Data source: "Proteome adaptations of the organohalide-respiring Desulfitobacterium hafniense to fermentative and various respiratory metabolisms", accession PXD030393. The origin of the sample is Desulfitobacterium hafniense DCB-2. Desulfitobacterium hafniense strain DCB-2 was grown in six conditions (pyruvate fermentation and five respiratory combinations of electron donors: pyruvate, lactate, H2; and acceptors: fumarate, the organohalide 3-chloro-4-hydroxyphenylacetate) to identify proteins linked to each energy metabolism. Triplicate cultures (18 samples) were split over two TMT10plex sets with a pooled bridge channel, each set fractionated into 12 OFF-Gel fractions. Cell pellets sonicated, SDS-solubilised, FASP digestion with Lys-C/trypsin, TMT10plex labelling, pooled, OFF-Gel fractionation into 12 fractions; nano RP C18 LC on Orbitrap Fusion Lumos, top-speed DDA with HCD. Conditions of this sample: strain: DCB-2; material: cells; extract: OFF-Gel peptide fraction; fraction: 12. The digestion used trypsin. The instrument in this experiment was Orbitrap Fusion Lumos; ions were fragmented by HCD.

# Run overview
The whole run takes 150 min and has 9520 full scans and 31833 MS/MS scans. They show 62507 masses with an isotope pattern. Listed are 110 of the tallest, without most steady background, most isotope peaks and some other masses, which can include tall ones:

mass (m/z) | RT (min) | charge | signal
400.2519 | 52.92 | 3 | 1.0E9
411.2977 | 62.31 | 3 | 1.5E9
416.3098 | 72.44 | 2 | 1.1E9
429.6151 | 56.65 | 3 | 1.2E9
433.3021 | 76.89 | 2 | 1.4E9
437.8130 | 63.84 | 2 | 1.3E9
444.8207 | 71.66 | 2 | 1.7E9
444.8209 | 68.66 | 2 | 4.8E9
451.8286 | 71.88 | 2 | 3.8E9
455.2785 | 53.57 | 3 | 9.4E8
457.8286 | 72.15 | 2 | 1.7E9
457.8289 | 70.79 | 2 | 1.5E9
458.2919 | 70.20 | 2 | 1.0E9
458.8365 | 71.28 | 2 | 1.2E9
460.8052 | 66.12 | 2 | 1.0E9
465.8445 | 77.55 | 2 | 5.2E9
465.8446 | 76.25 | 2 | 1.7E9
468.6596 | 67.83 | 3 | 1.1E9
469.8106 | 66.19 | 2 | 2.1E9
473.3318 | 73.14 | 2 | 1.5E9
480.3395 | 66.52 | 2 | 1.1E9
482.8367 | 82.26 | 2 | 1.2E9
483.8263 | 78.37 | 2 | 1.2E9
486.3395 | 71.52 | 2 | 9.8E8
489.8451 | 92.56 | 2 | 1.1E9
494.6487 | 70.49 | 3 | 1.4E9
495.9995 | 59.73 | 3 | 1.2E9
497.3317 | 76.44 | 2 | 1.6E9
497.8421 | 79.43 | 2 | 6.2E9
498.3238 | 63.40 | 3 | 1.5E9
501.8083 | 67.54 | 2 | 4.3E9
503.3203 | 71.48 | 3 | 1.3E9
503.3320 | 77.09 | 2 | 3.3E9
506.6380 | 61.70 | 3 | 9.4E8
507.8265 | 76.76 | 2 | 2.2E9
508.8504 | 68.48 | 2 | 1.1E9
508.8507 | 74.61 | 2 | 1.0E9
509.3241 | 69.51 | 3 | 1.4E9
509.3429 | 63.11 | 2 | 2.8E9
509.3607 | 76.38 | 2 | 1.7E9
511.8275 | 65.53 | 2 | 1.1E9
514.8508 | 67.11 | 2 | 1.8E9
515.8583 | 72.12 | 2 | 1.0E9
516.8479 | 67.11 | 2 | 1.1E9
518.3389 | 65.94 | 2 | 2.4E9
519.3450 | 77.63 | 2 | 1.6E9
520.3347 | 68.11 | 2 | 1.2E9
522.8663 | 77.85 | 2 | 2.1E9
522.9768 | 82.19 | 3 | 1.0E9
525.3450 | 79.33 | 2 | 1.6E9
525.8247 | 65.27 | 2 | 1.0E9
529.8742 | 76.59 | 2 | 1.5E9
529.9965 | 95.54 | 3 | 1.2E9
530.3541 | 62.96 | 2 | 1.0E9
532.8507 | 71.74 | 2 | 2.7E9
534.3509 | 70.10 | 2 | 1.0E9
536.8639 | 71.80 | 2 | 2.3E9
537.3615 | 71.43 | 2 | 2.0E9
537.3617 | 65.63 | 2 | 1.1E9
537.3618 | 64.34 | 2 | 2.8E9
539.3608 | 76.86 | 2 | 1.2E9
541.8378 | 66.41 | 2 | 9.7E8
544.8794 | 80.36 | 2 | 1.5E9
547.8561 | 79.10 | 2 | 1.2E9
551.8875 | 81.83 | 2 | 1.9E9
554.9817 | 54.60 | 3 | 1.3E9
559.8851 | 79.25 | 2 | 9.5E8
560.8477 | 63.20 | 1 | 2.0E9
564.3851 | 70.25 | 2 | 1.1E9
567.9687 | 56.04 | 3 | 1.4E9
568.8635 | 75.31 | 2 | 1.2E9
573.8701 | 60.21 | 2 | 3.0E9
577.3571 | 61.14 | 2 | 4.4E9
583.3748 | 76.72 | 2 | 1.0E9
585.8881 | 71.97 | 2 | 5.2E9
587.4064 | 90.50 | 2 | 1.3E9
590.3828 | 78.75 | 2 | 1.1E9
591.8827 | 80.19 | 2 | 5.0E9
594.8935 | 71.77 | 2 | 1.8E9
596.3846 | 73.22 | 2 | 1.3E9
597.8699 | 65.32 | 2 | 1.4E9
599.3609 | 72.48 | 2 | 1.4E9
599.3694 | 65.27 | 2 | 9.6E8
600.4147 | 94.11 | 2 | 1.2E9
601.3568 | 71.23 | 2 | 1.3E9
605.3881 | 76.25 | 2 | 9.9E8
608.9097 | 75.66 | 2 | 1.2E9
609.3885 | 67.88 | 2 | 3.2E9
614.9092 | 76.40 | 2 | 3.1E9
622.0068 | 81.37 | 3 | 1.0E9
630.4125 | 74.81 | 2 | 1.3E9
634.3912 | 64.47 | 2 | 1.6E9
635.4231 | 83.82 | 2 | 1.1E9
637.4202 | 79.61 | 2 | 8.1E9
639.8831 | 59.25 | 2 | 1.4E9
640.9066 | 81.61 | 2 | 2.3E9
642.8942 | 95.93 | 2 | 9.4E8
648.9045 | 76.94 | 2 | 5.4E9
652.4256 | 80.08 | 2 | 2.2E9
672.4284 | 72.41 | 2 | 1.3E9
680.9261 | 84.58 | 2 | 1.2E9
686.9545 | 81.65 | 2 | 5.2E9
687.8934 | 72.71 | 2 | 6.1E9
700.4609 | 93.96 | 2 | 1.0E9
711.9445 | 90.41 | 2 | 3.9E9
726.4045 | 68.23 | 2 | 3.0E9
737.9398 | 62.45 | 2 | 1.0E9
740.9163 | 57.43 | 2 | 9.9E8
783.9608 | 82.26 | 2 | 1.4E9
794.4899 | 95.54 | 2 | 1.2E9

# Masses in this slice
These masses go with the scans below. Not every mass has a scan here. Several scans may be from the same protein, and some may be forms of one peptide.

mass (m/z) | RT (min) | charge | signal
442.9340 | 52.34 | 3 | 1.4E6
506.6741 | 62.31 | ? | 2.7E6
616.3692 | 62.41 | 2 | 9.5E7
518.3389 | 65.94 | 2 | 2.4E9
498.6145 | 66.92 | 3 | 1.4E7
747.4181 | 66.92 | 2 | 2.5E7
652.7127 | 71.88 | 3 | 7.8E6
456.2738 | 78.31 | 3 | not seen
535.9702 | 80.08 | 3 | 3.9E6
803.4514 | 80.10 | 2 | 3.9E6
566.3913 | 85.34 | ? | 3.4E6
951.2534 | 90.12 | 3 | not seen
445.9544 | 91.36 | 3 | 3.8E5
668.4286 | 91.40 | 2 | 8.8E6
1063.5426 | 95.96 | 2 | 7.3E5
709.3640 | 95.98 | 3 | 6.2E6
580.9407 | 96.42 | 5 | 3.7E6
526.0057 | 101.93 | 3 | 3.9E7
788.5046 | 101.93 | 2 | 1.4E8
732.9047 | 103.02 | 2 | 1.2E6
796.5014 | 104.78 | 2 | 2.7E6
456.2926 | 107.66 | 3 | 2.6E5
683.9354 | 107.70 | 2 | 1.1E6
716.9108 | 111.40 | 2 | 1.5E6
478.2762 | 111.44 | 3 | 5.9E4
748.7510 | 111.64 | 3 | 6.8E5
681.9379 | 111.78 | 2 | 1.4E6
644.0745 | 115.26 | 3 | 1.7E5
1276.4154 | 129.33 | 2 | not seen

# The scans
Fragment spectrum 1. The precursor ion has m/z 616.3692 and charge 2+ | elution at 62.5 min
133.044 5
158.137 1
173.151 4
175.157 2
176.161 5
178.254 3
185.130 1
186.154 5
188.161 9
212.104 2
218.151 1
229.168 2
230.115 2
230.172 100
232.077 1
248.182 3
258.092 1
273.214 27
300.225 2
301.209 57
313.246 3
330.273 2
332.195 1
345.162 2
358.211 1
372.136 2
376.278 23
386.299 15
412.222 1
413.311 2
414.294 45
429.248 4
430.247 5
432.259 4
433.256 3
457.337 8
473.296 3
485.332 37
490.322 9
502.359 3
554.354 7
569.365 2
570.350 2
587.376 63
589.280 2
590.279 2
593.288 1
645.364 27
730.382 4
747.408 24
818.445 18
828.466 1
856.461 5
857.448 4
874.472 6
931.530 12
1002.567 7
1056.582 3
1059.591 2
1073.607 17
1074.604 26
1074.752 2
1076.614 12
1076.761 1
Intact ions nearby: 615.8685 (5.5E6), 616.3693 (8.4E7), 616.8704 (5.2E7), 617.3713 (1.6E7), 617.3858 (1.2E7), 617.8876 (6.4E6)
Matched peaks:
| m/z | ion |
|---|---|
| 376.278 | y1 |
| 490.322 | y2 |
| 587.376 | y3 |
| 747.408 | y4 |
| 818.445 | y5 |
| 931.530 | y6 |
| 301.209 | b1 |
| 414.294 | b2 |
| 485.332 | b3 |
| 645.364 | b4 |
| 856.461 | b6 |
| 473.296 | y2-NH3 |
| 569.365 | y3-H2O |
| 570.350 | y3-NH3 |
| 730.382 | y4-NH3 |
| 273.214 | a1 |
| 386.299 | a2 |
| 457.337 | a3 |
| 828.466 | a6 |
| 185.130 | internal LA |
| 212.104 | internal PN |
| 232.077 | internal AC(+57.02) |
| 258.092 | internal C(+57.02)P |
| 345.162 | internal LAC(+57.02) |
| 372.136 | internal C(+57.02)PN |
| 133.044 | imm(C(cam)) |
| 230.172 | whole tag |
Peptide call: (+229.16)-ALAC(+57.02)PNK(+229.16) - 99%
Source protein: 4Fe-4S ferredoxin iron-sulfur binding domain protein (Dhaf_3746, B8FRK2)

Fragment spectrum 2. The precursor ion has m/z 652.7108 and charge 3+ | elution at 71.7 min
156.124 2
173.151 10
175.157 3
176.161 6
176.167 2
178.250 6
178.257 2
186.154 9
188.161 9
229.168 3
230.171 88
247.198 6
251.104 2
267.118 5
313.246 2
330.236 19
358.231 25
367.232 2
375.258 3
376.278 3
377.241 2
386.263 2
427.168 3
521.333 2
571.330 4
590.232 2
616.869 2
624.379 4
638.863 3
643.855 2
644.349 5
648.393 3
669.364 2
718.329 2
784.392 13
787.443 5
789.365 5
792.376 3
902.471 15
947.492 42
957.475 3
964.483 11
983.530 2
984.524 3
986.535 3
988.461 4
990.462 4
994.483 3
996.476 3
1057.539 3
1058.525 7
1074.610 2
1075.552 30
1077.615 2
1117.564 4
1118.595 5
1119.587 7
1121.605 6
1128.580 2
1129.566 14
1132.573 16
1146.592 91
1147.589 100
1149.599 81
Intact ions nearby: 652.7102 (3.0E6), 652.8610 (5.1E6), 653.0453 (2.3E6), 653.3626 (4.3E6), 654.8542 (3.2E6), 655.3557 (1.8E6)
Matched peaks:
| m/z | ion |
|---|---|
| 376.278 | y1 |
| 648.393 | y5 |
| 367.232 | b1 |
| 230.171 | whole tag |
Peptide call: (+229.16)-HPTVGNNVFIGSGAK(+229.16) - 50%; alternatively another sequence or form - 50%
Source protein: Serine acetyltransferase (Dhaf_0397, B8G1U1), if the peptide is right

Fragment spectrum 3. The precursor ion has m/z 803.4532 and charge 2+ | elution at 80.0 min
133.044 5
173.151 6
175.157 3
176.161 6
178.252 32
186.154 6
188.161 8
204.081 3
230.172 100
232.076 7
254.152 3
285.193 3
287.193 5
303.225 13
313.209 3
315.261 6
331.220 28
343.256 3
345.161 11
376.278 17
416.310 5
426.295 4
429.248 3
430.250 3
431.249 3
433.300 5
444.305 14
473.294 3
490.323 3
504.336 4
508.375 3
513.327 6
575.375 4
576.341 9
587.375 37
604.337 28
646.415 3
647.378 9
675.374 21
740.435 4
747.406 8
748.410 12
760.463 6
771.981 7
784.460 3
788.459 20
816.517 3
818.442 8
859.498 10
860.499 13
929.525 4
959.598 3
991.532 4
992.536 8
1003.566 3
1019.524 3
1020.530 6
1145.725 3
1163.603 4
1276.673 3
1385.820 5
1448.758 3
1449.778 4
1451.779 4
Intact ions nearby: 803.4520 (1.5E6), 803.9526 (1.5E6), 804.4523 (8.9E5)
Against scan 1, the neutral mass is about 374.17 Da heavier. The peaks in common include scan 1's y1, y2, y3, y4 and y5. Shifted by that mass: that scan's b1 to 675.374 (b4 here), b2 to 788.459 (b5 here), b3 to 859.498 (b6 here), b4 to 1019.524 (b7 here).
Matched peaks:
| m/z | ion |
|---|---|
| 376.278 | y1 |
| 490.323 | y2 |
| 587.375 | y3 |
| 747.406 | y4 |
| 818.442 | y5 |
| 331.220 | b1 |
| 444.305 | b2 |
| 604.337 | b3 |
| 675.374 | b4 |
| 788.459 | b5 |
| 859.498 | b6 |
| 1019.524 | b7 |
| 473.294 | y2-NH3 |
| 426.295 | b2-H2O |
| 303.225 | a1 |
| 416.310 | a2 |
| 576.341 | a3 |
| 647.378 | a4 |
| 760.463 | a5 |
| 991.532 | a7 |
| 345.161 | internal LC(+57.02)A |
| 133.044 | imm(C(cam)) |
| 230.172 | whole tag |
Peptide call: (+229.16)-TLC(+57.02)ALAC(+57.02)PNK(+229.16) - 99%
Source protein: 4Fe-4S ferredoxin iron-sulfur binding domain protein (Dhaf_3746, B8FRK2)

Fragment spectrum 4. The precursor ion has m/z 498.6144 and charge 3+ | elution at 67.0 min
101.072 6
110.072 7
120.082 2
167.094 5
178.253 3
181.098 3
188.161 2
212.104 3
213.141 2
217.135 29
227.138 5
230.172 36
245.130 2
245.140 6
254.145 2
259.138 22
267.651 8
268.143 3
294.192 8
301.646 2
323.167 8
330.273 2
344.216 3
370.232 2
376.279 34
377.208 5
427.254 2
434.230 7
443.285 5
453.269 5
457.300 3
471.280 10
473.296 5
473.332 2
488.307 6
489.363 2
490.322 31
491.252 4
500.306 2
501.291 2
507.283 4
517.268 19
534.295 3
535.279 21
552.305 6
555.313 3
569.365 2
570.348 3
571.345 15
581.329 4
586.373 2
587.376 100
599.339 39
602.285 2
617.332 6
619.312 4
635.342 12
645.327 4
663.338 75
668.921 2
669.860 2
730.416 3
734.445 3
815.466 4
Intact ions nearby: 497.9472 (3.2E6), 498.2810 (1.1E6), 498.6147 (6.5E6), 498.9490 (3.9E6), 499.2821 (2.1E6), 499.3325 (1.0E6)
Matched peaks:
| m/z | ion |
|---|---|
| 376.279 | y1 |
| 490.322 | y2 |
| 587.376 | y3 |
| 294.192 | y3(2+) |
| 734.445 | y4 |
| 377.208 | b1 |
| 434.230 | b2 |
| 535.279 | b3 |
| 663.338 | b4 |
| 473.296 | y2-NH3 |
| 569.365 | y3-H2O |
| 570.348 | y3-NH3 |
| 370.232 | b2-CH4SO |
| 471.280 | b3-CH4SO |
| 517.268 | b3-H2O |
| 599.339 | b4-CH4SO |
| 645.327 | b4-H2O |
| 507.283 | a3 |
| 635.342 | a4 |
| 212.104 | internal PN |
| 217.135 | internal PF-CO |
| 245.130 | internal PF |
| 101.072 | imm(Q) |
| 120.082 | imm(F) |
| 230.172 | whole tag |
Peptide call: (+229.16)-M(+15.99)GTQPFPNK(+229.16) - 99%
Source protein: Uroporphyrinogen decarboxylase (URO-D) domain-containing protein (Dhaf_3885, B8FSB3)

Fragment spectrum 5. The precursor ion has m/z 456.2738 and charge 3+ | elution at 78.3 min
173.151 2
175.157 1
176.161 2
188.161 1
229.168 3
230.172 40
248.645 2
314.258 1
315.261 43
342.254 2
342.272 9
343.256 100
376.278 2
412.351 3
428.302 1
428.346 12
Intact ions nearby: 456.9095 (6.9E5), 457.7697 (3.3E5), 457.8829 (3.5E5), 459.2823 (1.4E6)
Matched peaks: none made
Peptide call: no reliable match

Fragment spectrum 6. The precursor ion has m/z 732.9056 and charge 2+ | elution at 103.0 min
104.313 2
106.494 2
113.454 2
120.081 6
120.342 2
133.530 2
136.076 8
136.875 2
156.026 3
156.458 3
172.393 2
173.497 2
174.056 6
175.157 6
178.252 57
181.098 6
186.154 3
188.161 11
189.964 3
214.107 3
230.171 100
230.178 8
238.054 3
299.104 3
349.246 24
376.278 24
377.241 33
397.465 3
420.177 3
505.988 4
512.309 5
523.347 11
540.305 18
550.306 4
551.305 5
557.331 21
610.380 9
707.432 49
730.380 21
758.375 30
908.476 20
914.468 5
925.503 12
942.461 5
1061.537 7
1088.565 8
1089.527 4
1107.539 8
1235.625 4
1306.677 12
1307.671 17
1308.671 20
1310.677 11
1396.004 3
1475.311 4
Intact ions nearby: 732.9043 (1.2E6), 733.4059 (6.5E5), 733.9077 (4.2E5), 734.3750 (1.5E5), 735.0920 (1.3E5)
Matched peaks:
| m/z | ion |
|---|---|
| 376.278 | y1 |
| 523.347 | y2 |
| 610.380 | y3 |
| 707.432 | y4 |
| 925.503 | y5 |
| 1088.565 | y6 |
| 377.241 | b1 |
| 540.305 | b2 |
| 758.375 | b3 |
| 942.461 | b5 |
| 1089.527 | b6 |
| 908.476 | y5-NH3 |
| 349.246 | a1 |
| 512.309 | a2 |
| 730.380 | a3 |
| 914.468 | a5 |
| 1061.537 | a6 |
| 120.081 | imm(F) |
| 136.076 | imm(Y) |
| 230.171 | whole tag |
Peptide call: (+229.16)-FYW(+31.99)PSFK(+229.16) - 90%
Source protein: Uroporphyrinogen decarboxylase (URO-D) domain-containing protein (Dhaf_3885, B8FSB3)

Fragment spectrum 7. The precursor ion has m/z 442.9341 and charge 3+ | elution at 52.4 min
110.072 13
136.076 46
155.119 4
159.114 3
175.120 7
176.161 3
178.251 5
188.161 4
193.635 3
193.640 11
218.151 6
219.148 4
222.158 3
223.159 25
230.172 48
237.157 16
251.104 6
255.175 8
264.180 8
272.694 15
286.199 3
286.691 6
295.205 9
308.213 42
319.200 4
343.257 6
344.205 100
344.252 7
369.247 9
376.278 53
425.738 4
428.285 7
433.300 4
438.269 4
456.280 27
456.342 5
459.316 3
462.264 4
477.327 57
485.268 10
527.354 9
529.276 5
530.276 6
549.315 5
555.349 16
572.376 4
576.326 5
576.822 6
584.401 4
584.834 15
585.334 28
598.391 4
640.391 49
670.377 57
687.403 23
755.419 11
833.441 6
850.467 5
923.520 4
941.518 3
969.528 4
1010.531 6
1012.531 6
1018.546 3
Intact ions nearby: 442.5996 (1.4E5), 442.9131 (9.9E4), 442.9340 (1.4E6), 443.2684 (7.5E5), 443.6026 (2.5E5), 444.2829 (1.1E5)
Matched peaks:
| m/z | ion |
|---|---|
| 376.278 | y1 |
| 477.327 | y2 |
| 640.391 | y3 |
| 755.419 | y4 |
| 941.518 | y6 |
| 193.640 | b1(2+) |
| 237.157 | b2(2+) |
| 572.376 | b3 |
| 286.691 | b3(2+) |
| 687.403 | b4 |
| 344.205 | b4(2+) |
| 850.467 | b5 |
| 425.738 | b5(2+) |
| 459.316 | y2-H2O |
| 456.280 | b2-NH3 |
| 555.349 | b3-NH3 |
| 670.377 | b4-NH3 |
| 833.441 | b5-NH3 |
| 136.076 | imm(Y) |
| 230.172 | whole tag |
Peptide call: (+229.16)-RSVDYTK(+229.16) - 99%
Source protein: tRNA uridine 5-carboxymethylaminomethyl modification enzyme MnmG (mnmG, B8G0L2)

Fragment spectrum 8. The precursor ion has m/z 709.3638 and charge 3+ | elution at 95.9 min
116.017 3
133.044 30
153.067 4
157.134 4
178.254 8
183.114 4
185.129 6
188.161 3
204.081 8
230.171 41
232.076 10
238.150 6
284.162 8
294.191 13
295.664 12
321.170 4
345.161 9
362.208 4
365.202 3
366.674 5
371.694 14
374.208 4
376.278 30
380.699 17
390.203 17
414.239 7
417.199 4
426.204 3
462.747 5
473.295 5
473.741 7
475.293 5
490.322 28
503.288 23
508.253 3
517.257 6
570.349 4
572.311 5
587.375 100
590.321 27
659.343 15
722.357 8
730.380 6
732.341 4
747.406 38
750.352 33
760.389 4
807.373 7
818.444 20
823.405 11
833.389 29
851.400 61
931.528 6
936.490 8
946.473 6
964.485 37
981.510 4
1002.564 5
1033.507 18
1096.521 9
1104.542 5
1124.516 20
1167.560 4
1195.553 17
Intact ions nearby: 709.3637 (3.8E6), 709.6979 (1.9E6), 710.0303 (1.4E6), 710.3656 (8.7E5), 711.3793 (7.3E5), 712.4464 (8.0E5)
Relative to scan 3, the neutral mass is about 520.18 Da heavier. The peaks in common include scan 3's y1, y2, y3, y4 and y5. Shifted by that mass: scan 3's b1 to 851.400 (b5 here), b2 to 964.485 (b6 here), b3 to 1124.516 (b7 here), b4 to 1195.553 (b8 here).
Matched peaks:
| m/z | ion |
|---|---|
| 376.278 | y1 |
| 490.322 | y2 |
| 587.375 | y3 |
| 294.191 | y3(2+) |
| 747.406 | y4 |
| 374.208 | y4(2+) |
| 818.444 | y5 |
| 931.528 | y6 |
| 1002.564 | y7 |
| 390.203 | b1 |
| 503.288 | b2 |
| 590.321 | b3 |
| 750.352 | b4 |
| 851.400 | b5 |
| 964.485 | b6 |
| 1124.516 | b7 |
| 1195.553 | b8 |
| 473.295 | y2-NH3 |
| 570.349 | y3-NH3 |
| 730.380 | y4-NH3 |
| 572.311 | b3-H2O |
| 732.341 | b4-H2O |
| 833.389 | b5-H2O |
| 946.473 | b6-H2O |
| 362.208 | a1 |
| 475.293 | a2 |
| 722.357 | a4 |
| 823.405 | a5 |
| 936.490 | a6 |
| 1096.521 | a7 |
| 1167.560 | a8 |
| 157.134 | internal AL-CO |
| 185.129 | internal AL |
| 204.081 | internal C(+57.02)A-CO |
| 232.076 | internal C(+57.02)A |
| 345.161 | internal LC(+57.02)A |
| 133.044 | imm(C(cam)) |
| 230.171 | whole tag |
Peptide call: (+229.16)-C(+57.02)ISC(+57.02)TLC(+57.02)ALAC(+57.02)PNK(+229.16) - 99%
Source protein: 4Fe-4S ferredoxin iron-sulfur binding domain protein (Dhaf_3746, B8FRK2)

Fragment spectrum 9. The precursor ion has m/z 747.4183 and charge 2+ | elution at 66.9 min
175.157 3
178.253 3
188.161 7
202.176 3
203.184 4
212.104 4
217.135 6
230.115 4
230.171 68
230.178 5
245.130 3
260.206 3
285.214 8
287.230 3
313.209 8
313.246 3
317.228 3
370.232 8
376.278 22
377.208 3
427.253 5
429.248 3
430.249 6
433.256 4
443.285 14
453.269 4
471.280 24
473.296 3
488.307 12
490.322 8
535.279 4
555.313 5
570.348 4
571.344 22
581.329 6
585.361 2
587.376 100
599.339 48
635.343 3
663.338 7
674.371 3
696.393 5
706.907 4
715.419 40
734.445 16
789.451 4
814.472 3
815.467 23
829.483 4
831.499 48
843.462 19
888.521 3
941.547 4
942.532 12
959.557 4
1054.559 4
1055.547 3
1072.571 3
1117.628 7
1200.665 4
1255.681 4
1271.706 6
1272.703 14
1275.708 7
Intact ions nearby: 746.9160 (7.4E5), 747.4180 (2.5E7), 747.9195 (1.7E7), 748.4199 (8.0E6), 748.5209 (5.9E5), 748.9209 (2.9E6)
The same neutral mass as scan 4, at another charge and at about the same time. Shared peaks include that scan's b1, b3, b4, y1, y2, y3 and y4.
Matched peaks:
| m/z | ion |
|---|---|
| 376.278 | y1 |
| 490.322 | y2 |
| 587.376 | y3 |
| 734.445 | y4 |
| 831.499 | y5 |
| 959.557 | y6 |
| 1117.628 | y8 |
| 377.208 | b1 |
| 535.279 | b3 |
| 663.338 | b4 |
| 473.296 | y2-NH3 |
| 570.348 | y3-NH3 |
| 814.472 | y5-NH3 |
| 942.532 | y6-NH3 |
| 370.232 | b2-CH4SO |
| 471.280 | b3-CH4SO |
| 599.339 | b4-CH4SO |
| 696.393 | b5-CH4SO |
| 843.462 | b6-CH4SO |
| 1054.559 | b8-CH4SO |
| 635.343 | a4 |
| 715.419 | p-CH4SO(2+) |
| 230.171 | whole tag |
Peptide call: (+229.16)-M(+15.99)GTQPFPNK(+229.16) - 99%
Source protein: Uroporphyrinogen decarboxylase (URO-D) domain-containing protein (Dhaf_3885, B8FSB3)

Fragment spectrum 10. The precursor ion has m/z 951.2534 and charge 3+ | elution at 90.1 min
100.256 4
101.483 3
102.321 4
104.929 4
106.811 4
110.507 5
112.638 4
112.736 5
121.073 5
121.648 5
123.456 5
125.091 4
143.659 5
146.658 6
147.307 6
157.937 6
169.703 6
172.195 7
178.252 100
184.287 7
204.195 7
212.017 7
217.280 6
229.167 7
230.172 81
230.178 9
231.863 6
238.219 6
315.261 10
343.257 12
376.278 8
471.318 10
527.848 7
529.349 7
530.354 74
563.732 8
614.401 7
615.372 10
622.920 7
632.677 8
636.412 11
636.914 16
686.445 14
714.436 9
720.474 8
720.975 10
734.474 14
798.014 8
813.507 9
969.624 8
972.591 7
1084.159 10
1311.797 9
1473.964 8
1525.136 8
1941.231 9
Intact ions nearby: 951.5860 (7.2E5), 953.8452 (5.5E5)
Matched peaks:
| m/z | ion |
|---|---|
| 376.278 | y1 |
| 530.354 | y3 |
| 686.445 | y5 |
| 343.257 | b1 |
| 471.318 | b3 |
| 615.372 | b5 |
| 714.436 | b6 |
| 813.507 | b7 |
| 636.412 | b9(2+) |
| 734.474 | b11(2+) |
| 315.261 | a1 |
| 230.172 | whole tag |
| 636.914 | b9(2+)+i |
Peptide call: (+229.16)-IGAGSVVTK(+229.16)PVPSNTTVVGVPGK(+229.16) - 90%
Source protein: Serine acetyltransferase (Dhaf_0397, B8G1U1)

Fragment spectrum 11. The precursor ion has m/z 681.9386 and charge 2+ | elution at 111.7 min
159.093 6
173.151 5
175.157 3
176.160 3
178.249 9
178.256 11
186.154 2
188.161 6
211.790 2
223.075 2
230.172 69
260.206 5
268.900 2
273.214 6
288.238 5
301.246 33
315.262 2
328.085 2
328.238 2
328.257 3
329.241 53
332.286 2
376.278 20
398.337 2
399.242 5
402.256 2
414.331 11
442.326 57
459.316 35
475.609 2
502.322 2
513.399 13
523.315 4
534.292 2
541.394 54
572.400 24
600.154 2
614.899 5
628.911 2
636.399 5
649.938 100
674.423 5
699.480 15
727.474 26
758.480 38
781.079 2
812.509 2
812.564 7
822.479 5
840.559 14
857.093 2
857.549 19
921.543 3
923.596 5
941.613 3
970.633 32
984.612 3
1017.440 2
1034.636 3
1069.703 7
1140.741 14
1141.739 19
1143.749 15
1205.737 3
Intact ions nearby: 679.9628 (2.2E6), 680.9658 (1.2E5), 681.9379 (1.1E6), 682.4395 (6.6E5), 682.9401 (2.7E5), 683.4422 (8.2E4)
Matched peaks:
| m/z | ion |
|---|---|
| 376.278 | y1 |
| 523.315 | y2 |
| 636.399 | y3 |
| 822.479 | y4 |
| 921.543 | y5 |
| 1034.636 | y6 |
| 329.241 | b1 |
| 442.326 | b2 |
| 541.394 | b3 |
| 727.474 | b4 |
| 840.559 | b5 |
| 459.316 | y2-CH4SO |
| 572.400 | y3-CH4SO |
| 758.480 | y4-CH4SO |
| 857.549 | y5-CH4SO |
| 970.633 | y6-CH4SO |
| 923.596 | b6-CH4SO |
| 301.246 | a1 |
| 414.331 | a2 |
| 513.399 | a3 |
| 699.480 | a4 |
| 812.564 | a5 |
| 649.938 | p-CH4SO(2+) |
| 399.242 | internal LVW |
| 159.093 | imm(W) |
| 230.172 | whole tag |
Peptide call: (+229.16)-VLVWLM(+15.99)K(+229.16) - 99%
Source protein: HAD superfamily (Subfamily IIIA) phosphatase, TIGR01668 (Dhaf_3538, B8FQ95)

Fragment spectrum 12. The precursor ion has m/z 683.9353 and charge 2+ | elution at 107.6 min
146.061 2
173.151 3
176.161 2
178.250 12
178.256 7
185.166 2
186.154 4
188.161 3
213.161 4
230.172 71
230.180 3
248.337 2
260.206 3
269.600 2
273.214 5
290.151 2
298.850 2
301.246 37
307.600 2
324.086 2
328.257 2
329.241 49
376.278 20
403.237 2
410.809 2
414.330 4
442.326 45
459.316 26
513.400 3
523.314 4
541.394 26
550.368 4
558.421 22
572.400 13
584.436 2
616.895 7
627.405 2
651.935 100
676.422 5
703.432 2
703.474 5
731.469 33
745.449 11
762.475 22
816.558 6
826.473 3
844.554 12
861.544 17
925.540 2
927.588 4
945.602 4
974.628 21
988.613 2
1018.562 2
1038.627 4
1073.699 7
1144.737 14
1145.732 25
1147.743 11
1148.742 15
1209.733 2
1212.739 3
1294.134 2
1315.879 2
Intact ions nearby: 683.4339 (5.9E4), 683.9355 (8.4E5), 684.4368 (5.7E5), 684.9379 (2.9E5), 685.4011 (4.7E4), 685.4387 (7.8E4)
Relative to scan 11, the neutral mass is about 3.99 Da heavier. The peaks in common include that scan's b1, b2, b3, y1 and y2. Shifted by that mass: that scan's b4 to 731.469, b5 to 844.554, y4 to 826.473, y5 to 925.540, y6 to 1038.627.
Matched peaks:
| m/z | ion |
|---|---|
| 376.278 | y1 |
| 523.314 | y2 |
| 826.473 | y4 |
| 925.540 | y5 |
| 1038.627 | y6 |
| 329.241 | b1 |
| 442.326 | b2 |
| 541.394 | b3 |
| 731.469 | b4 |
| 844.554 | b5 |
| 459.316 | y2-CH4SO |
| 572.400 | y3-CH4SO |
| 762.475 | y4-CH4SO |
| 861.544 | y5-CH4SO |
| 974.628 | y6-CH4SO |
| 927.588 | b6-CH4SO |
| 301.246 | a1 |
| 414.330 | a2 |
| 513.400 | a3 |
| 703.474 | a4 |
| 816.558 | a5 |
| 651.935 | p-CH4SO(2+) |
| 403.237 | internal LVW(+3.99) |
| 230.172 | whole tag |
Peptide call: (+229.16)-VLVW(+3.99)LM(+15.99)K(+229.16) - 90%
Source protein: HAD superfamily (Subfamily IIIA) phosphatase, TIGR01668 (Dhaf_3538, B8FQ95)

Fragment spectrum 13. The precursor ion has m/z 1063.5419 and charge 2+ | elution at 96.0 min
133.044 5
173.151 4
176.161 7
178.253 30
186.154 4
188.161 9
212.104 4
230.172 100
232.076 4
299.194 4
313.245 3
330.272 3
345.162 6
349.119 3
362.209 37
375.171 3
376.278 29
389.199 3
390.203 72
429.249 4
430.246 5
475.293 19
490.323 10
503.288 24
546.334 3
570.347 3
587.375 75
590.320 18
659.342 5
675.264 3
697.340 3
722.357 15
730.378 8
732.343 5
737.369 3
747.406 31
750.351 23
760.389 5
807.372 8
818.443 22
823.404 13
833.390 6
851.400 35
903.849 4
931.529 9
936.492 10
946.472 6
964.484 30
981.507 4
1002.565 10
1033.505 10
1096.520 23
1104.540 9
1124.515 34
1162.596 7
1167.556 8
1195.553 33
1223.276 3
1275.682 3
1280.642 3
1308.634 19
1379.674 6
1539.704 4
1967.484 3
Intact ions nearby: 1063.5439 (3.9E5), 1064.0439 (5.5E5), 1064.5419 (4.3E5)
Same neutral mass as scan 8, in a different charge state and at about the same time. Recurring here: that scan's b8, y1, y2, y3, y4, y5, y6 and y7.
Matched peaks:
| m/z | ion |
|---|---|
| 376.278 | y1 |
| 490.323 | y2 |
| 587.375 | y3 |
| 747.406 | y4 |
| 818.443 | y5 |
| 931.529 | y6 |
| 1002.565 | y7 |
| 1162.596 | y8 |
| 1275.682 | y9 |
| 390.203 | b1 |
| 503.288 | b2 |
| 590.320 | b3 |
| 750.351 | b4 |
| 851.400 | b5 |
| 964.484 | b6 |
| 1124.515 | b7 |
| 1195.553 | b8 |
| 1308.634 | b9 |
| 1379.674 | b10 |
| 1539.704 | b11 |
| 570.347 | y3-NH3 |
| 730.378 | y4-NH3 |
| 732.343 | b4-H2O |
| 833.390 | b5-H2O |
| 946.472 | b6-H2O |
| 362.209 | a1 |
| 475.293 | a2 |
| 722.357 | a4 |
| 823.404 | a5 |
| 936.492 | a6 |
| 1096.520 | a7 |
| 1167.556 | a8 |
| 1280.642 | a9 |
| 212.104 | internal PN |
| 232.076 | internal C(+57.02)A |
| 345.162 | internal LC(+57.02)A |
| 349.119 | internal SC(+57.02)T |
| 375.171 | internal C(+57.02)TL |
| 133.044 | imm(C(cam)) |
| 230.172 | whole tag |
Peptide call: (+229.16)-C(+57.02)ISC(+57.02)TLC(+57.02)ALAC(+57.02)PNK(+229.16) - 99%
Source protein: 4Fe-4S ferredoxin iron-sulfur binding domain protein (Dhaf_3746, B8FRK2)

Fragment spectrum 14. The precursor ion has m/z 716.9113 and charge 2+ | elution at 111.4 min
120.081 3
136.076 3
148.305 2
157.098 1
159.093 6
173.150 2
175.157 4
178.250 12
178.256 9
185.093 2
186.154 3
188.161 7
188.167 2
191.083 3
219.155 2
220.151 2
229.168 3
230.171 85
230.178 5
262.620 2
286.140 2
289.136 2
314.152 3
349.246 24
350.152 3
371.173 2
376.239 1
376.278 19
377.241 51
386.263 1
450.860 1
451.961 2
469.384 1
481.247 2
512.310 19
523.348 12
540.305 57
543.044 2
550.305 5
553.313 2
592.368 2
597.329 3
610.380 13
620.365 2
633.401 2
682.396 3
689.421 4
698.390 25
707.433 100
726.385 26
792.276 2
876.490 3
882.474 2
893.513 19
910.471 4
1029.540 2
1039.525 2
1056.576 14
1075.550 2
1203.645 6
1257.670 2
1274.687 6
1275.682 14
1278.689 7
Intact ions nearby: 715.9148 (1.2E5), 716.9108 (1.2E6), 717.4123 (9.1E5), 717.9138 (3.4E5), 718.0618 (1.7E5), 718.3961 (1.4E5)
Against scan 6, this peptide measures about 31.99 Da lighter. The peaks in common include that scan's b1, b2, y1, y2, y3 and y4. Shifted by that mass: that scan's b3 to 726.385, b5 to 910.471, y5 to 893.513, y6 to 1056.576.
Matched peaks:
| m/z | ion |
|---|---|
| 376.278 | y1 |
| 523.348 | y2 |
| 610.380 | y3 |
| 707.433 | y4 |
| 893.513 | y5 |
| 1056.576 | y6 |
| 377.241 | b1 |
| 540.305 | b2 |
| 726.385 | b3 |
| 910.471 | b5 |
| 592.368 | y3-H2O |
| 689.421 | y4-H2O |
| 876.490 | y5-NH3 |
| 1039.525 | b6-H2O |
| 349.246 | a1 |
| 512.310 | a2 |
| 698.390 | a3 |
| 882.474 | a5 |
| 157.098 | internal PS-CO |
| 185.093 | internal PS |
| 350.152 | internal YW |
| 371.173 | internal WPS |
| 120.081 | imm(F) |
| 136.076 | imm(Y) |
| 159.093 | imm(W) |
| 230.171 | whole tag |
Peptide call: (+229.16)-FYWPSFK(+229.16) - 95%
Source protein: Uroporphyrinogen decarboxylase (URO-D) domain-containing protein (Dhaf_3885, B8FSB3)

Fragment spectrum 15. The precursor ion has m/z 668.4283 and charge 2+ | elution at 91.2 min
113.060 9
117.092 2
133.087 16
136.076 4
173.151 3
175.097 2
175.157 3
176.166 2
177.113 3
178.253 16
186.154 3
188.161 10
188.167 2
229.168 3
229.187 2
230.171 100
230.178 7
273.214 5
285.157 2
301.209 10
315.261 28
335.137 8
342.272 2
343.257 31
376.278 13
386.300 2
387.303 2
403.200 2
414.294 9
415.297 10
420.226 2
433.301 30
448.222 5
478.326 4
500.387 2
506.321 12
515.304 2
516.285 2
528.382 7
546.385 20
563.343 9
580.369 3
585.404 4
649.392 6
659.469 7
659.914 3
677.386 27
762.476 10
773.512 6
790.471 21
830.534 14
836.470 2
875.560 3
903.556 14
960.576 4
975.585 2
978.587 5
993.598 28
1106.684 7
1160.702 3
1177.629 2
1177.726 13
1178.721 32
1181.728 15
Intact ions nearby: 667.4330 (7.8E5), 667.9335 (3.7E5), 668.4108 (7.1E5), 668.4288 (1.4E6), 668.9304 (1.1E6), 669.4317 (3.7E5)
Matched peaks:
| m/z | ion |
|---|---|
| 376.278 | y1 |
| 433.301 | y2 |
| 546.385 | y3 |
| 659.469 | y4 |
| 773.512 | y5 |
| 830.534 | y6 |
| 993.598 | y7 |
| 343.257 | b1 |
| 506.321 | b2 |
| 563.343 | b3 |
| 677.386 | b4 |
| 790.471 | b5 |
| 903.556 | b6 |
| 960.576 | b7 |
| 315.261 | a1 |
| 478.326 | a2 |
| 649.392 | a4 |
| 762.476 | a5 |
| 875.560 | a6 |
| 659.914 | p-NH3(2+) |
| 285.157 | internal GNL |
| 335.137 | internal YGN |
| 448.222 | internal YGNL |
| 136.076 | imm(Y) |
| 230.171 | whole tag |
Peptide call: (+229.16)-IYGNLIGK(+229.16) - 99%
Source protein: Uroporphyrinogen decarboxylase (URO-D) domain-containing protein (Dhaf_3885, B8FSB3)

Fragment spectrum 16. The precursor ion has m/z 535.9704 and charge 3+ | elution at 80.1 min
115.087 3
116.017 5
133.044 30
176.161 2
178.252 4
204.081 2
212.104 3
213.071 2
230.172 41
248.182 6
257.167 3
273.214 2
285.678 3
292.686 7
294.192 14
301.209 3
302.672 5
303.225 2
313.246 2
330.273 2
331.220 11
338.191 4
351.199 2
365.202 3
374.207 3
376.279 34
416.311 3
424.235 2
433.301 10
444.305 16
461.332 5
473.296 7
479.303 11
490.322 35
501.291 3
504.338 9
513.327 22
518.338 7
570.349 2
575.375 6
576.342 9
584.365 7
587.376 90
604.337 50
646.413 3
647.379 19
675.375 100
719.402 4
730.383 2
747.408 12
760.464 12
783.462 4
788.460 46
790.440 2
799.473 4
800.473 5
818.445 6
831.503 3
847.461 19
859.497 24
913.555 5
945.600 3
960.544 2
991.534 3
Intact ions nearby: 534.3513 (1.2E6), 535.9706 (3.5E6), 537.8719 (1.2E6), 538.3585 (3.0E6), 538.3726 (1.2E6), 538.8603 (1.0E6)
Same neutral mass as scan 3, in a different charge state and at about the same time. Recurring here: scan 3's b4, b5, b6, y1, y2, y3, y4 and y5.
Matched peaks:
| m/z | ion |
|---|---|
| 376.279 | y1 |
| 490.322 | y2 |
| 587.376 | y3 |
| 294.192 | y3(2+) |
| 747.408 | y4 |
| 374.207 | y4(2+) |
| 818.445 | y5 |
| 331.220 | b1 |
| 444.305 | b2 |
| 604.337 | b3 |
| 675.375 | b4 |
| 788.460 | b5 |
| 859.497 | b6 |
| 473.296 | y2-NH3 |
| 570.349 | y3-NH3 |
| 285.678 | y3-NH3(2+) |
| 730.383 | y4-NH3 |
| 303.225 | a1 |
| 416.311 | a2 |
| 576.342 | a3 |
| 647.379 | a4 |
| 760.464 | a5 |
| 831.503 | a6 |
| 212.104 | internal PN |
| 133.044 | imm(C(cam)) |
| 230.172 | whole tag |
Peptide call: (+229.16)-TLC(+57.02)ALAC(+57.02)PNK(+229.16) - 99%
Source protein: 4Fe-4S ferredoxin iron-sulfur binding domain protein (Dhaf_3746, B8FRK2)

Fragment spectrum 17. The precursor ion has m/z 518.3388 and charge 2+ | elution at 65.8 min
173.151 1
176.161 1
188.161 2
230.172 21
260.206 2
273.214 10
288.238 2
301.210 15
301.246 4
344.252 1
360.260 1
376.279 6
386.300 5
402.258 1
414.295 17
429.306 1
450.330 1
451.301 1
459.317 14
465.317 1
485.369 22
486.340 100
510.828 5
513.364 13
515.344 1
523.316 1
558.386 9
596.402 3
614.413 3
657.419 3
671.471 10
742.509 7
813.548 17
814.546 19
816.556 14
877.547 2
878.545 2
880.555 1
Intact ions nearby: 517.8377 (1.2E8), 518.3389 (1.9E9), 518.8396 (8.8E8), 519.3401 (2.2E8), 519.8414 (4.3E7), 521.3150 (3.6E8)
Matched peaks: none made
Peptide call: unknown

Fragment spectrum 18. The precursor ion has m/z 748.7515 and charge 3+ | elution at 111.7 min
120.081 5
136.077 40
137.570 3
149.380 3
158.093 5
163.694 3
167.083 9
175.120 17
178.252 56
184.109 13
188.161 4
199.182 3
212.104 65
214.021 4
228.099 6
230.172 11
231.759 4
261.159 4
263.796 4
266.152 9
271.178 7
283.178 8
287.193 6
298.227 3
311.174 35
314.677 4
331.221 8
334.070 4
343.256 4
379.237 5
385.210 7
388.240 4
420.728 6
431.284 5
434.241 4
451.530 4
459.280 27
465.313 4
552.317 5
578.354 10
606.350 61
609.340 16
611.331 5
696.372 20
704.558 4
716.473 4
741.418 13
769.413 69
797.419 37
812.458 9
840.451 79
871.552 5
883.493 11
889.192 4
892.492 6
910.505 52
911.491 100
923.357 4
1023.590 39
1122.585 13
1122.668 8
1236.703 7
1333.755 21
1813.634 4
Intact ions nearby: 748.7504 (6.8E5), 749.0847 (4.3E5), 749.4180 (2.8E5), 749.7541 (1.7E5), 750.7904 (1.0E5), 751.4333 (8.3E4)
Matched peaks:
| m/z | ion |
|---|---|
| 175.120 | y1 |
| 552.317 | y4 |
| 609.340 | y5 |
| 696.372 | y6 |
| 797.419 | y7 |
| 910.505 | y8 |
| 1023.590 | y9 |
| 1122.668 | y10 |
| 1236.703 | y11 |
| 1333.755 | y12 |
| 331.221 | b1 |
| 388.240 | b2 |
| 459.280 | b3 |
| 606.350 | b4 |
| 769.413 | b5 |
| 840.451 | b6 |
| 911.491 | b7 |
| 1122.585 | b9 |
| 158.093 | y1-NH3 |
| 271.178 | y2-NH3 |
| 434.241 | y3-NH3 |
| 892.492 | y8-H2O |
| 431.284 | a3 |
| 578.354 | a4 |
| 741.418 | a5 |
| 812.458 | a6 |
| 883.493 | a7 |
| 184.109 | internal PN-CO |
| 212.104 | internal PN |
| 311.174 | internal PNV |
| 120.081 | imm(F) |
| 136.077 | imm(Y) |
| 230.172 | whole tag |
Peptide call: (+229.16)-TGAFYAAPNVILTSGTYLR - 99%
Source protein: tRNA uridine 5-carboxymethylaminomethyl modification enzyme MnmG (mnmG, B8G0L2)

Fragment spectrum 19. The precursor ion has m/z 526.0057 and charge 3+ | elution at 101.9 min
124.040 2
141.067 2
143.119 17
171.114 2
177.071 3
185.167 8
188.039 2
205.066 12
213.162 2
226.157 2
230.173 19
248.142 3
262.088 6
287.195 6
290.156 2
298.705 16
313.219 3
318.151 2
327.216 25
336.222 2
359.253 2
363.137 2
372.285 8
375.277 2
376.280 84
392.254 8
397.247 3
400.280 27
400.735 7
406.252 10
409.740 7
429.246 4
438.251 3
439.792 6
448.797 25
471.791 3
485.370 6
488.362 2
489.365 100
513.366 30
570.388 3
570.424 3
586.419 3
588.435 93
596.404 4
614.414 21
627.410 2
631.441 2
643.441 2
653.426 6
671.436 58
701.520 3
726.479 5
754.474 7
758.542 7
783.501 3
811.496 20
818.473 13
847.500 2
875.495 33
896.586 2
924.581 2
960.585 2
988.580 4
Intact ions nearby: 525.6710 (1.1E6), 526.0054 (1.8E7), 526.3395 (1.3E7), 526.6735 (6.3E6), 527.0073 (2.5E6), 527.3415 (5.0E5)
Matched peaks:
| m/z | ion |
|---|---|
| 376.280 | y1 |
| 489.365 | y2 |
| 588.435 | y3 |
| 701.520 | y4 |
| 758.542 | y5 |
| 287.195 | b1 |
| 400.280 | b2 |
| 513.366 | b3 |
| 614.414 | b4 |
| 671.436 | b5 |
| 818.473 | b6 |
| 875.495 | b7 |
| 988.580 | b8 |
| 359.253 | y1-NH3 |
| 570.424 | y3-H2O |
| 596.404 | b4-H2O |
| 653.426 | b5-H2O |
| 754.474 | b6-CH4SO |
| 811.496 | b7-CH4SO |
| 924.581 | b8-CH4SO |
| 372.285 | a2 |
| 485.370 | a3 |
| 586.419 | a4 |
| 643.441 | a5 |
| 847.500 | a7 |
| 960.585 | a8 |
| 143.119 | internal GI-CO |
| 171.114 | internal GI |
| 177.071 | internal GM(+15.99)-CO |
| 185.167 | internal IV-CO |
| 205.066 | internal GM(+15.99) |
| 213.162 | internal IV |
| 262.088 | internal GM(+15.99)G |
| 318.151 | internal M(+15.99)GI |
| 363.137 | internal TGM(+15.99)G |
| 230.173 | whole tag |
Peptide call: (+229.16)-GLLTGM(+15.99)GIVLK(+229.16) - 99%
Source protein: 4Fe-4S ferredoxin iron-sulfur binding domain protein (Dhaf_3746, B8FRK2)

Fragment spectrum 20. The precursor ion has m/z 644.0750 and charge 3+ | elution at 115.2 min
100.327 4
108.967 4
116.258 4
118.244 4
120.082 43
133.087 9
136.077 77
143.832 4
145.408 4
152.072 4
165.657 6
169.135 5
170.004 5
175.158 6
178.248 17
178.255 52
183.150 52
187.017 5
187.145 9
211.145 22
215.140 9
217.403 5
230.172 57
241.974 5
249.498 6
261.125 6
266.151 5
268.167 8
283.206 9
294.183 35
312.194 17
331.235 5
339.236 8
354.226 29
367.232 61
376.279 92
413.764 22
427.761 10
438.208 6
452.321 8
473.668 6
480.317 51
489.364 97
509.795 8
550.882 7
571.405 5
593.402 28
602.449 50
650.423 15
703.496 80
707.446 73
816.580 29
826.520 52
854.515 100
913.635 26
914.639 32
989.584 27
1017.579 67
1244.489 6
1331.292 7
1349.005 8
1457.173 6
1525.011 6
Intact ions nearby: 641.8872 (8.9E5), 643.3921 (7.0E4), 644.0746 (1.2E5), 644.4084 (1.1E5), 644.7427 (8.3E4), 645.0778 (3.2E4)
Matched peaks:
| m/z | ion |
|---|---|
| 376.279 | y1 |
| 489.364 | y2 |
| 602.449 | y3 |
| 703.496 | y4 |
| 816.580 | y5 |
| 913.635 | y6 |
| 367.232 | b1 |
| 480.317 | b2 |
| 593.402 | b3 |
| 650.423 | b4 |
| 707.446 | b5 |
| 354.226 | b5(2+) |
| 854.515 | b6 |
| 427.761 | b6(2+) |
| 1017.579 | b7 |
| 339.236 | a1 |
| 452.321 | a2 |
| 826.520 | a6 |
| 989.584 | a7 |
| 183.150 | internal PL-CO |
| 187.145 | internal LT-CO |
| 211.145 | internal PL |
| 215.140 | internal LT |
| 261.125 | internal YP |
| 294.183 | internal PLT-H2O |
| 312.194 | internal PLT |
| 120.082 | imm(F) |
| 136.077 | imm(Y) |
| 230.172 | whole tag |
Peptide call: (+229.16)-HIIGGFYPLTLLK(+229.16) - 99%
Source protein: Uroporphyrinogen decarboxylase (URO-D) domain-containing protein (Dhaf_3885, B8FSB3)

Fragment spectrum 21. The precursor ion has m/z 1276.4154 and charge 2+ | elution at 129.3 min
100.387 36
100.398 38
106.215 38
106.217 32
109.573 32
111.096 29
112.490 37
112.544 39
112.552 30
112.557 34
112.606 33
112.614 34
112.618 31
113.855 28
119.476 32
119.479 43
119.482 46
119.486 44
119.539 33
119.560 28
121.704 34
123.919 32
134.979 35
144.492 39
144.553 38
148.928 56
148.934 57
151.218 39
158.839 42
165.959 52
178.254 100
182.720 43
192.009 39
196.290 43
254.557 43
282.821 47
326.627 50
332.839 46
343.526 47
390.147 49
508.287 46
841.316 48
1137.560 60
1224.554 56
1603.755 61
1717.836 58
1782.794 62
Matched peaks: none made
Peptide call: no peptide assigned

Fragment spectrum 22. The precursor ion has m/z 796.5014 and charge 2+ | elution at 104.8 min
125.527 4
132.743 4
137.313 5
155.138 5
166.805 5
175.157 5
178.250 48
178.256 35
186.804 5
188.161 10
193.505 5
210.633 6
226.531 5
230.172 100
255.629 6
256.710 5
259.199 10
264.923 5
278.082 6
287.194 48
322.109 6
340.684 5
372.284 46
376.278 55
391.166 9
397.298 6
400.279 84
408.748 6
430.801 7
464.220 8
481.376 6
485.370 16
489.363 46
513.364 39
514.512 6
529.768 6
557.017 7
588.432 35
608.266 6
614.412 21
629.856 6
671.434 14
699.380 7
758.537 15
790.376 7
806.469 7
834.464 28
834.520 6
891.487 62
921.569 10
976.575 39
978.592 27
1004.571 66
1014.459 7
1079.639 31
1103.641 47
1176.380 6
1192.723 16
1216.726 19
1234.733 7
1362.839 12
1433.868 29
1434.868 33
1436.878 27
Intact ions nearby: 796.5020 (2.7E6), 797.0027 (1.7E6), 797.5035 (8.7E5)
Relative to scan 19, this peptide measures about 15.99 Da heavier. Shared peaks include scan 19's b2, b3, b4, b5, y1, y2, y3 and y5. Moved by the same mass: scan 19's b6 to 834.464, b7 to 891.487, b8 to 1004.571.
Matched peaks:
| m/z | ion |
|---|---|
| 376.278 | y1 |
| 489.363 | y2 |
| 588.432 | y3 |
| 758.537 | y5 |
| 921.569 | y6 |
| 978.592 | y7 |
| 1079.639 | y8 |
| 1192.723 | y9 |
| 287.194 | b1 |
| 400.279 | b2 |
| 513.364 | b3 |
| 614.412 | b4 |
| 671.434 | b5 |
| 834.464 | b6 |
| 891.487 | b7 |
| 1004.571 | b8 |
| 1103.641 | b9 |
| 1216.726 | b10 |
| 259.199 | a1 |
| 372.284 | a2 |
| 485.370 | a3 |
| 806.469 | a6 |
| 976.575 | a8 |
| 278.082 | internal GM(+31.99)G |
| 322.109 | internal TGM(+31.99) |
| 391.166 | internal GM(+31.99)GI |
| 230.172 | whole tag |
Peptide call: (+229.16)-GLLTGM(+31.99)GIVLK(+229.16) - 90%
Source protein: 4Fe-4S ferredoxin iron-sulfur binding domain protein (Dhaf_3746, B8FRK2)

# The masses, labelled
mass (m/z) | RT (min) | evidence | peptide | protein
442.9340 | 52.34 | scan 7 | (+229.16)-RSVDYTK(+229.16) | mnmG
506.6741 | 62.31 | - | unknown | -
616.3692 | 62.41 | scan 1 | (+229.16)-ALAC(+57.02)PNK(+229.16) | 4Fe-4S ferredoxin iron-sulfur binding domain protein (B8FRK2)
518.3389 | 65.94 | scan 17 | unknown | -
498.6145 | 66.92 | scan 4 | (+229.16)-M(+15.99)GTQPFPNK(+229.16) | Uroporphyrinogen decarboxylase (URO-D) domain-containing protein (B8FSB3)
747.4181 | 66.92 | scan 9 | (+229.16)-M(+15.99)GTQPFPNK(+229.16) | Uroporphyrinogen decarboxylase (URO-D) domain-containing protein (B8FSB3)
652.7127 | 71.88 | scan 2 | (+229.16)-HPTVGNNVFIGSGAK(+229.16) (uncertain) | Serine acetyltransferase (B8G1U1), if the peptide is right
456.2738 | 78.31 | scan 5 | unknown | -
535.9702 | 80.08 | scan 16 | (+229.16)-TLC(+57.02)ALAC(+57.02)PNK(+229.16) | 4Fe-4S ferredoxin iron-sulfur binding domain protein (B8FRK2)
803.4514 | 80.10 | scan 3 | (+229.16)-TLC(+57.02)ALAC(+57.02)PNK(+229.16) | 4Fe-4S ferredoxin iron-sulfur binding domain protein (B8FRK2)
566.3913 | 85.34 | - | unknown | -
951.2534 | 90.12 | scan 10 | (+229.16)-IGAGSVVTK(+229.16)PVPSNTTVVGVPGK(+229.16) | Serine acetyltransferase (B8G1U1)
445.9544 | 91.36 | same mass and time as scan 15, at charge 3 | (+229.16)-IYGNLIGK(+229.16) | Uroporphyrinogen decarboxylase (URO-D) domain-containing protein (B8FSB3)
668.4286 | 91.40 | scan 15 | (+229.16)-IYGNLIGK(+229.16) | Uroporphyrinogen decarboxylase (URO-D) domain-containing protein (B8FSB3)
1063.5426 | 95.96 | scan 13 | (+229.16)-C(+57.02)ISC(+57.02)TLC(+57.02)ALAC(+57.02)PNK(+229.16) | 4Fe-4S ferredoxin iron-sulfur binding domain protein (B8FRK2)
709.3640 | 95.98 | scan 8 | (+229.16)-C(+57.02)ISC(+57.02)TLC(+57.02)ALAC(+57.02)PNK(+229.16) | 4Fe-4S ferredoxin iron-sulfur binding domain protein (B8FRK2)
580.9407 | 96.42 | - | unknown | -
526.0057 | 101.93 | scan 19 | (+229.16)-GLLTGM(+15.99)GIVLK(+229.16) | 4Fe-4S ferredoxin iron-sulfur binding domain protein (B8FRK2)
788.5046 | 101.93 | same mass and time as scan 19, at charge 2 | (+229.16)-GLLTGM(+15.99)GIVLK(+229.16) | 4Fe-4S ferredoxin iron-sulfur binding domain protein (B8FRK2)
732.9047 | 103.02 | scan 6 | (+229.16)-FYW(+31.99)PSFK(+229.16) | Uroporphyrinogen decarboxylase (URO-D) domain-containing protein (B8FSB3)
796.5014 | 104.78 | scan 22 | (+229.16)-GLLTGM(+31.99)GIVLK(+229.16) | 4Fe-4S ferredoxin iron-sulfur binding domain protein (B8FRK2)
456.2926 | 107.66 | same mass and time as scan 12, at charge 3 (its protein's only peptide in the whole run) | (+229.16)-VLVW(+3.99)LM(+15.99)K(+229.16) | HAD superfamily (Subfamily IIIA) phosphatase, TIGR01668 (B8FQ95) (rests on one peptide)
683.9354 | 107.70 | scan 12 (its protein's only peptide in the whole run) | (+229.16)-VLVW(+3.99)LM(+15.99)K(+229.16) | HAD superfamily (Subfamily IIIA) phosphatase, TIGR01668 (B8FQ95) (rests on one peptide)
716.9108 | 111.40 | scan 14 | (+229.16)-FYWPSFK(+229.16) | Uroporphyrinogen decarboxylase (URO-D) domain-containing protein (B8FSB3)
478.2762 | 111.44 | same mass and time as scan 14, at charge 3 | (+229.16)-FYWPSFK(+229.16) | Uroporphyrinogen decarboxylase (URO-D) domain-containing protein (B8FSB3)
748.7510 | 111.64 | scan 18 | (+229.16)-TGAFYAAPNVILTSGTYLR | mnmG
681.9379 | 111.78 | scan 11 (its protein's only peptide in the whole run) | (+229.16)-VLVWLM(+15.99)K(+229.16) | HAD superfamily (Subfamily IIIA) phosphatase, TIGR01668 (B8FQ95) (rests on one peptide)
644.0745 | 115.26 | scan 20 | (+229.16)-HIIGGFYPLTLLK(+229.16) | Uroporphyrinogen decarboxylase (URO-D) domain-containing protein (B8FSB3)
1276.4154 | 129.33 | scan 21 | unknown | -

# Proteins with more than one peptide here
- Scans 1, 3, 8, 13, 16, 19 and 22: 4 peptides of 4Fe-4S ferredoxin iron-sulfur binding domain protein (Dhaf_3746, B8FRK2). These scans cover residues 5-15 and 48-61 of its 135 residues.
- Scans 4, 6, 9, 14, 15 and 20: 4 peptides of Uroporphyrinogen decarboxylase (URO-D) domain-containing protein (Dhaf_3885, B8FSB3). These scans cover residues 160-167, 222-230, 252-258 and 313-325 of its 381 residues.
- Scans 7 and 18: 2 peptides of tRNA uridine 5-carboxymethylaminomethyl modification enzyme MnmG (mnmG, B8G0L2). These scans cover residues 143-161 and 209-215 of its 637 residues.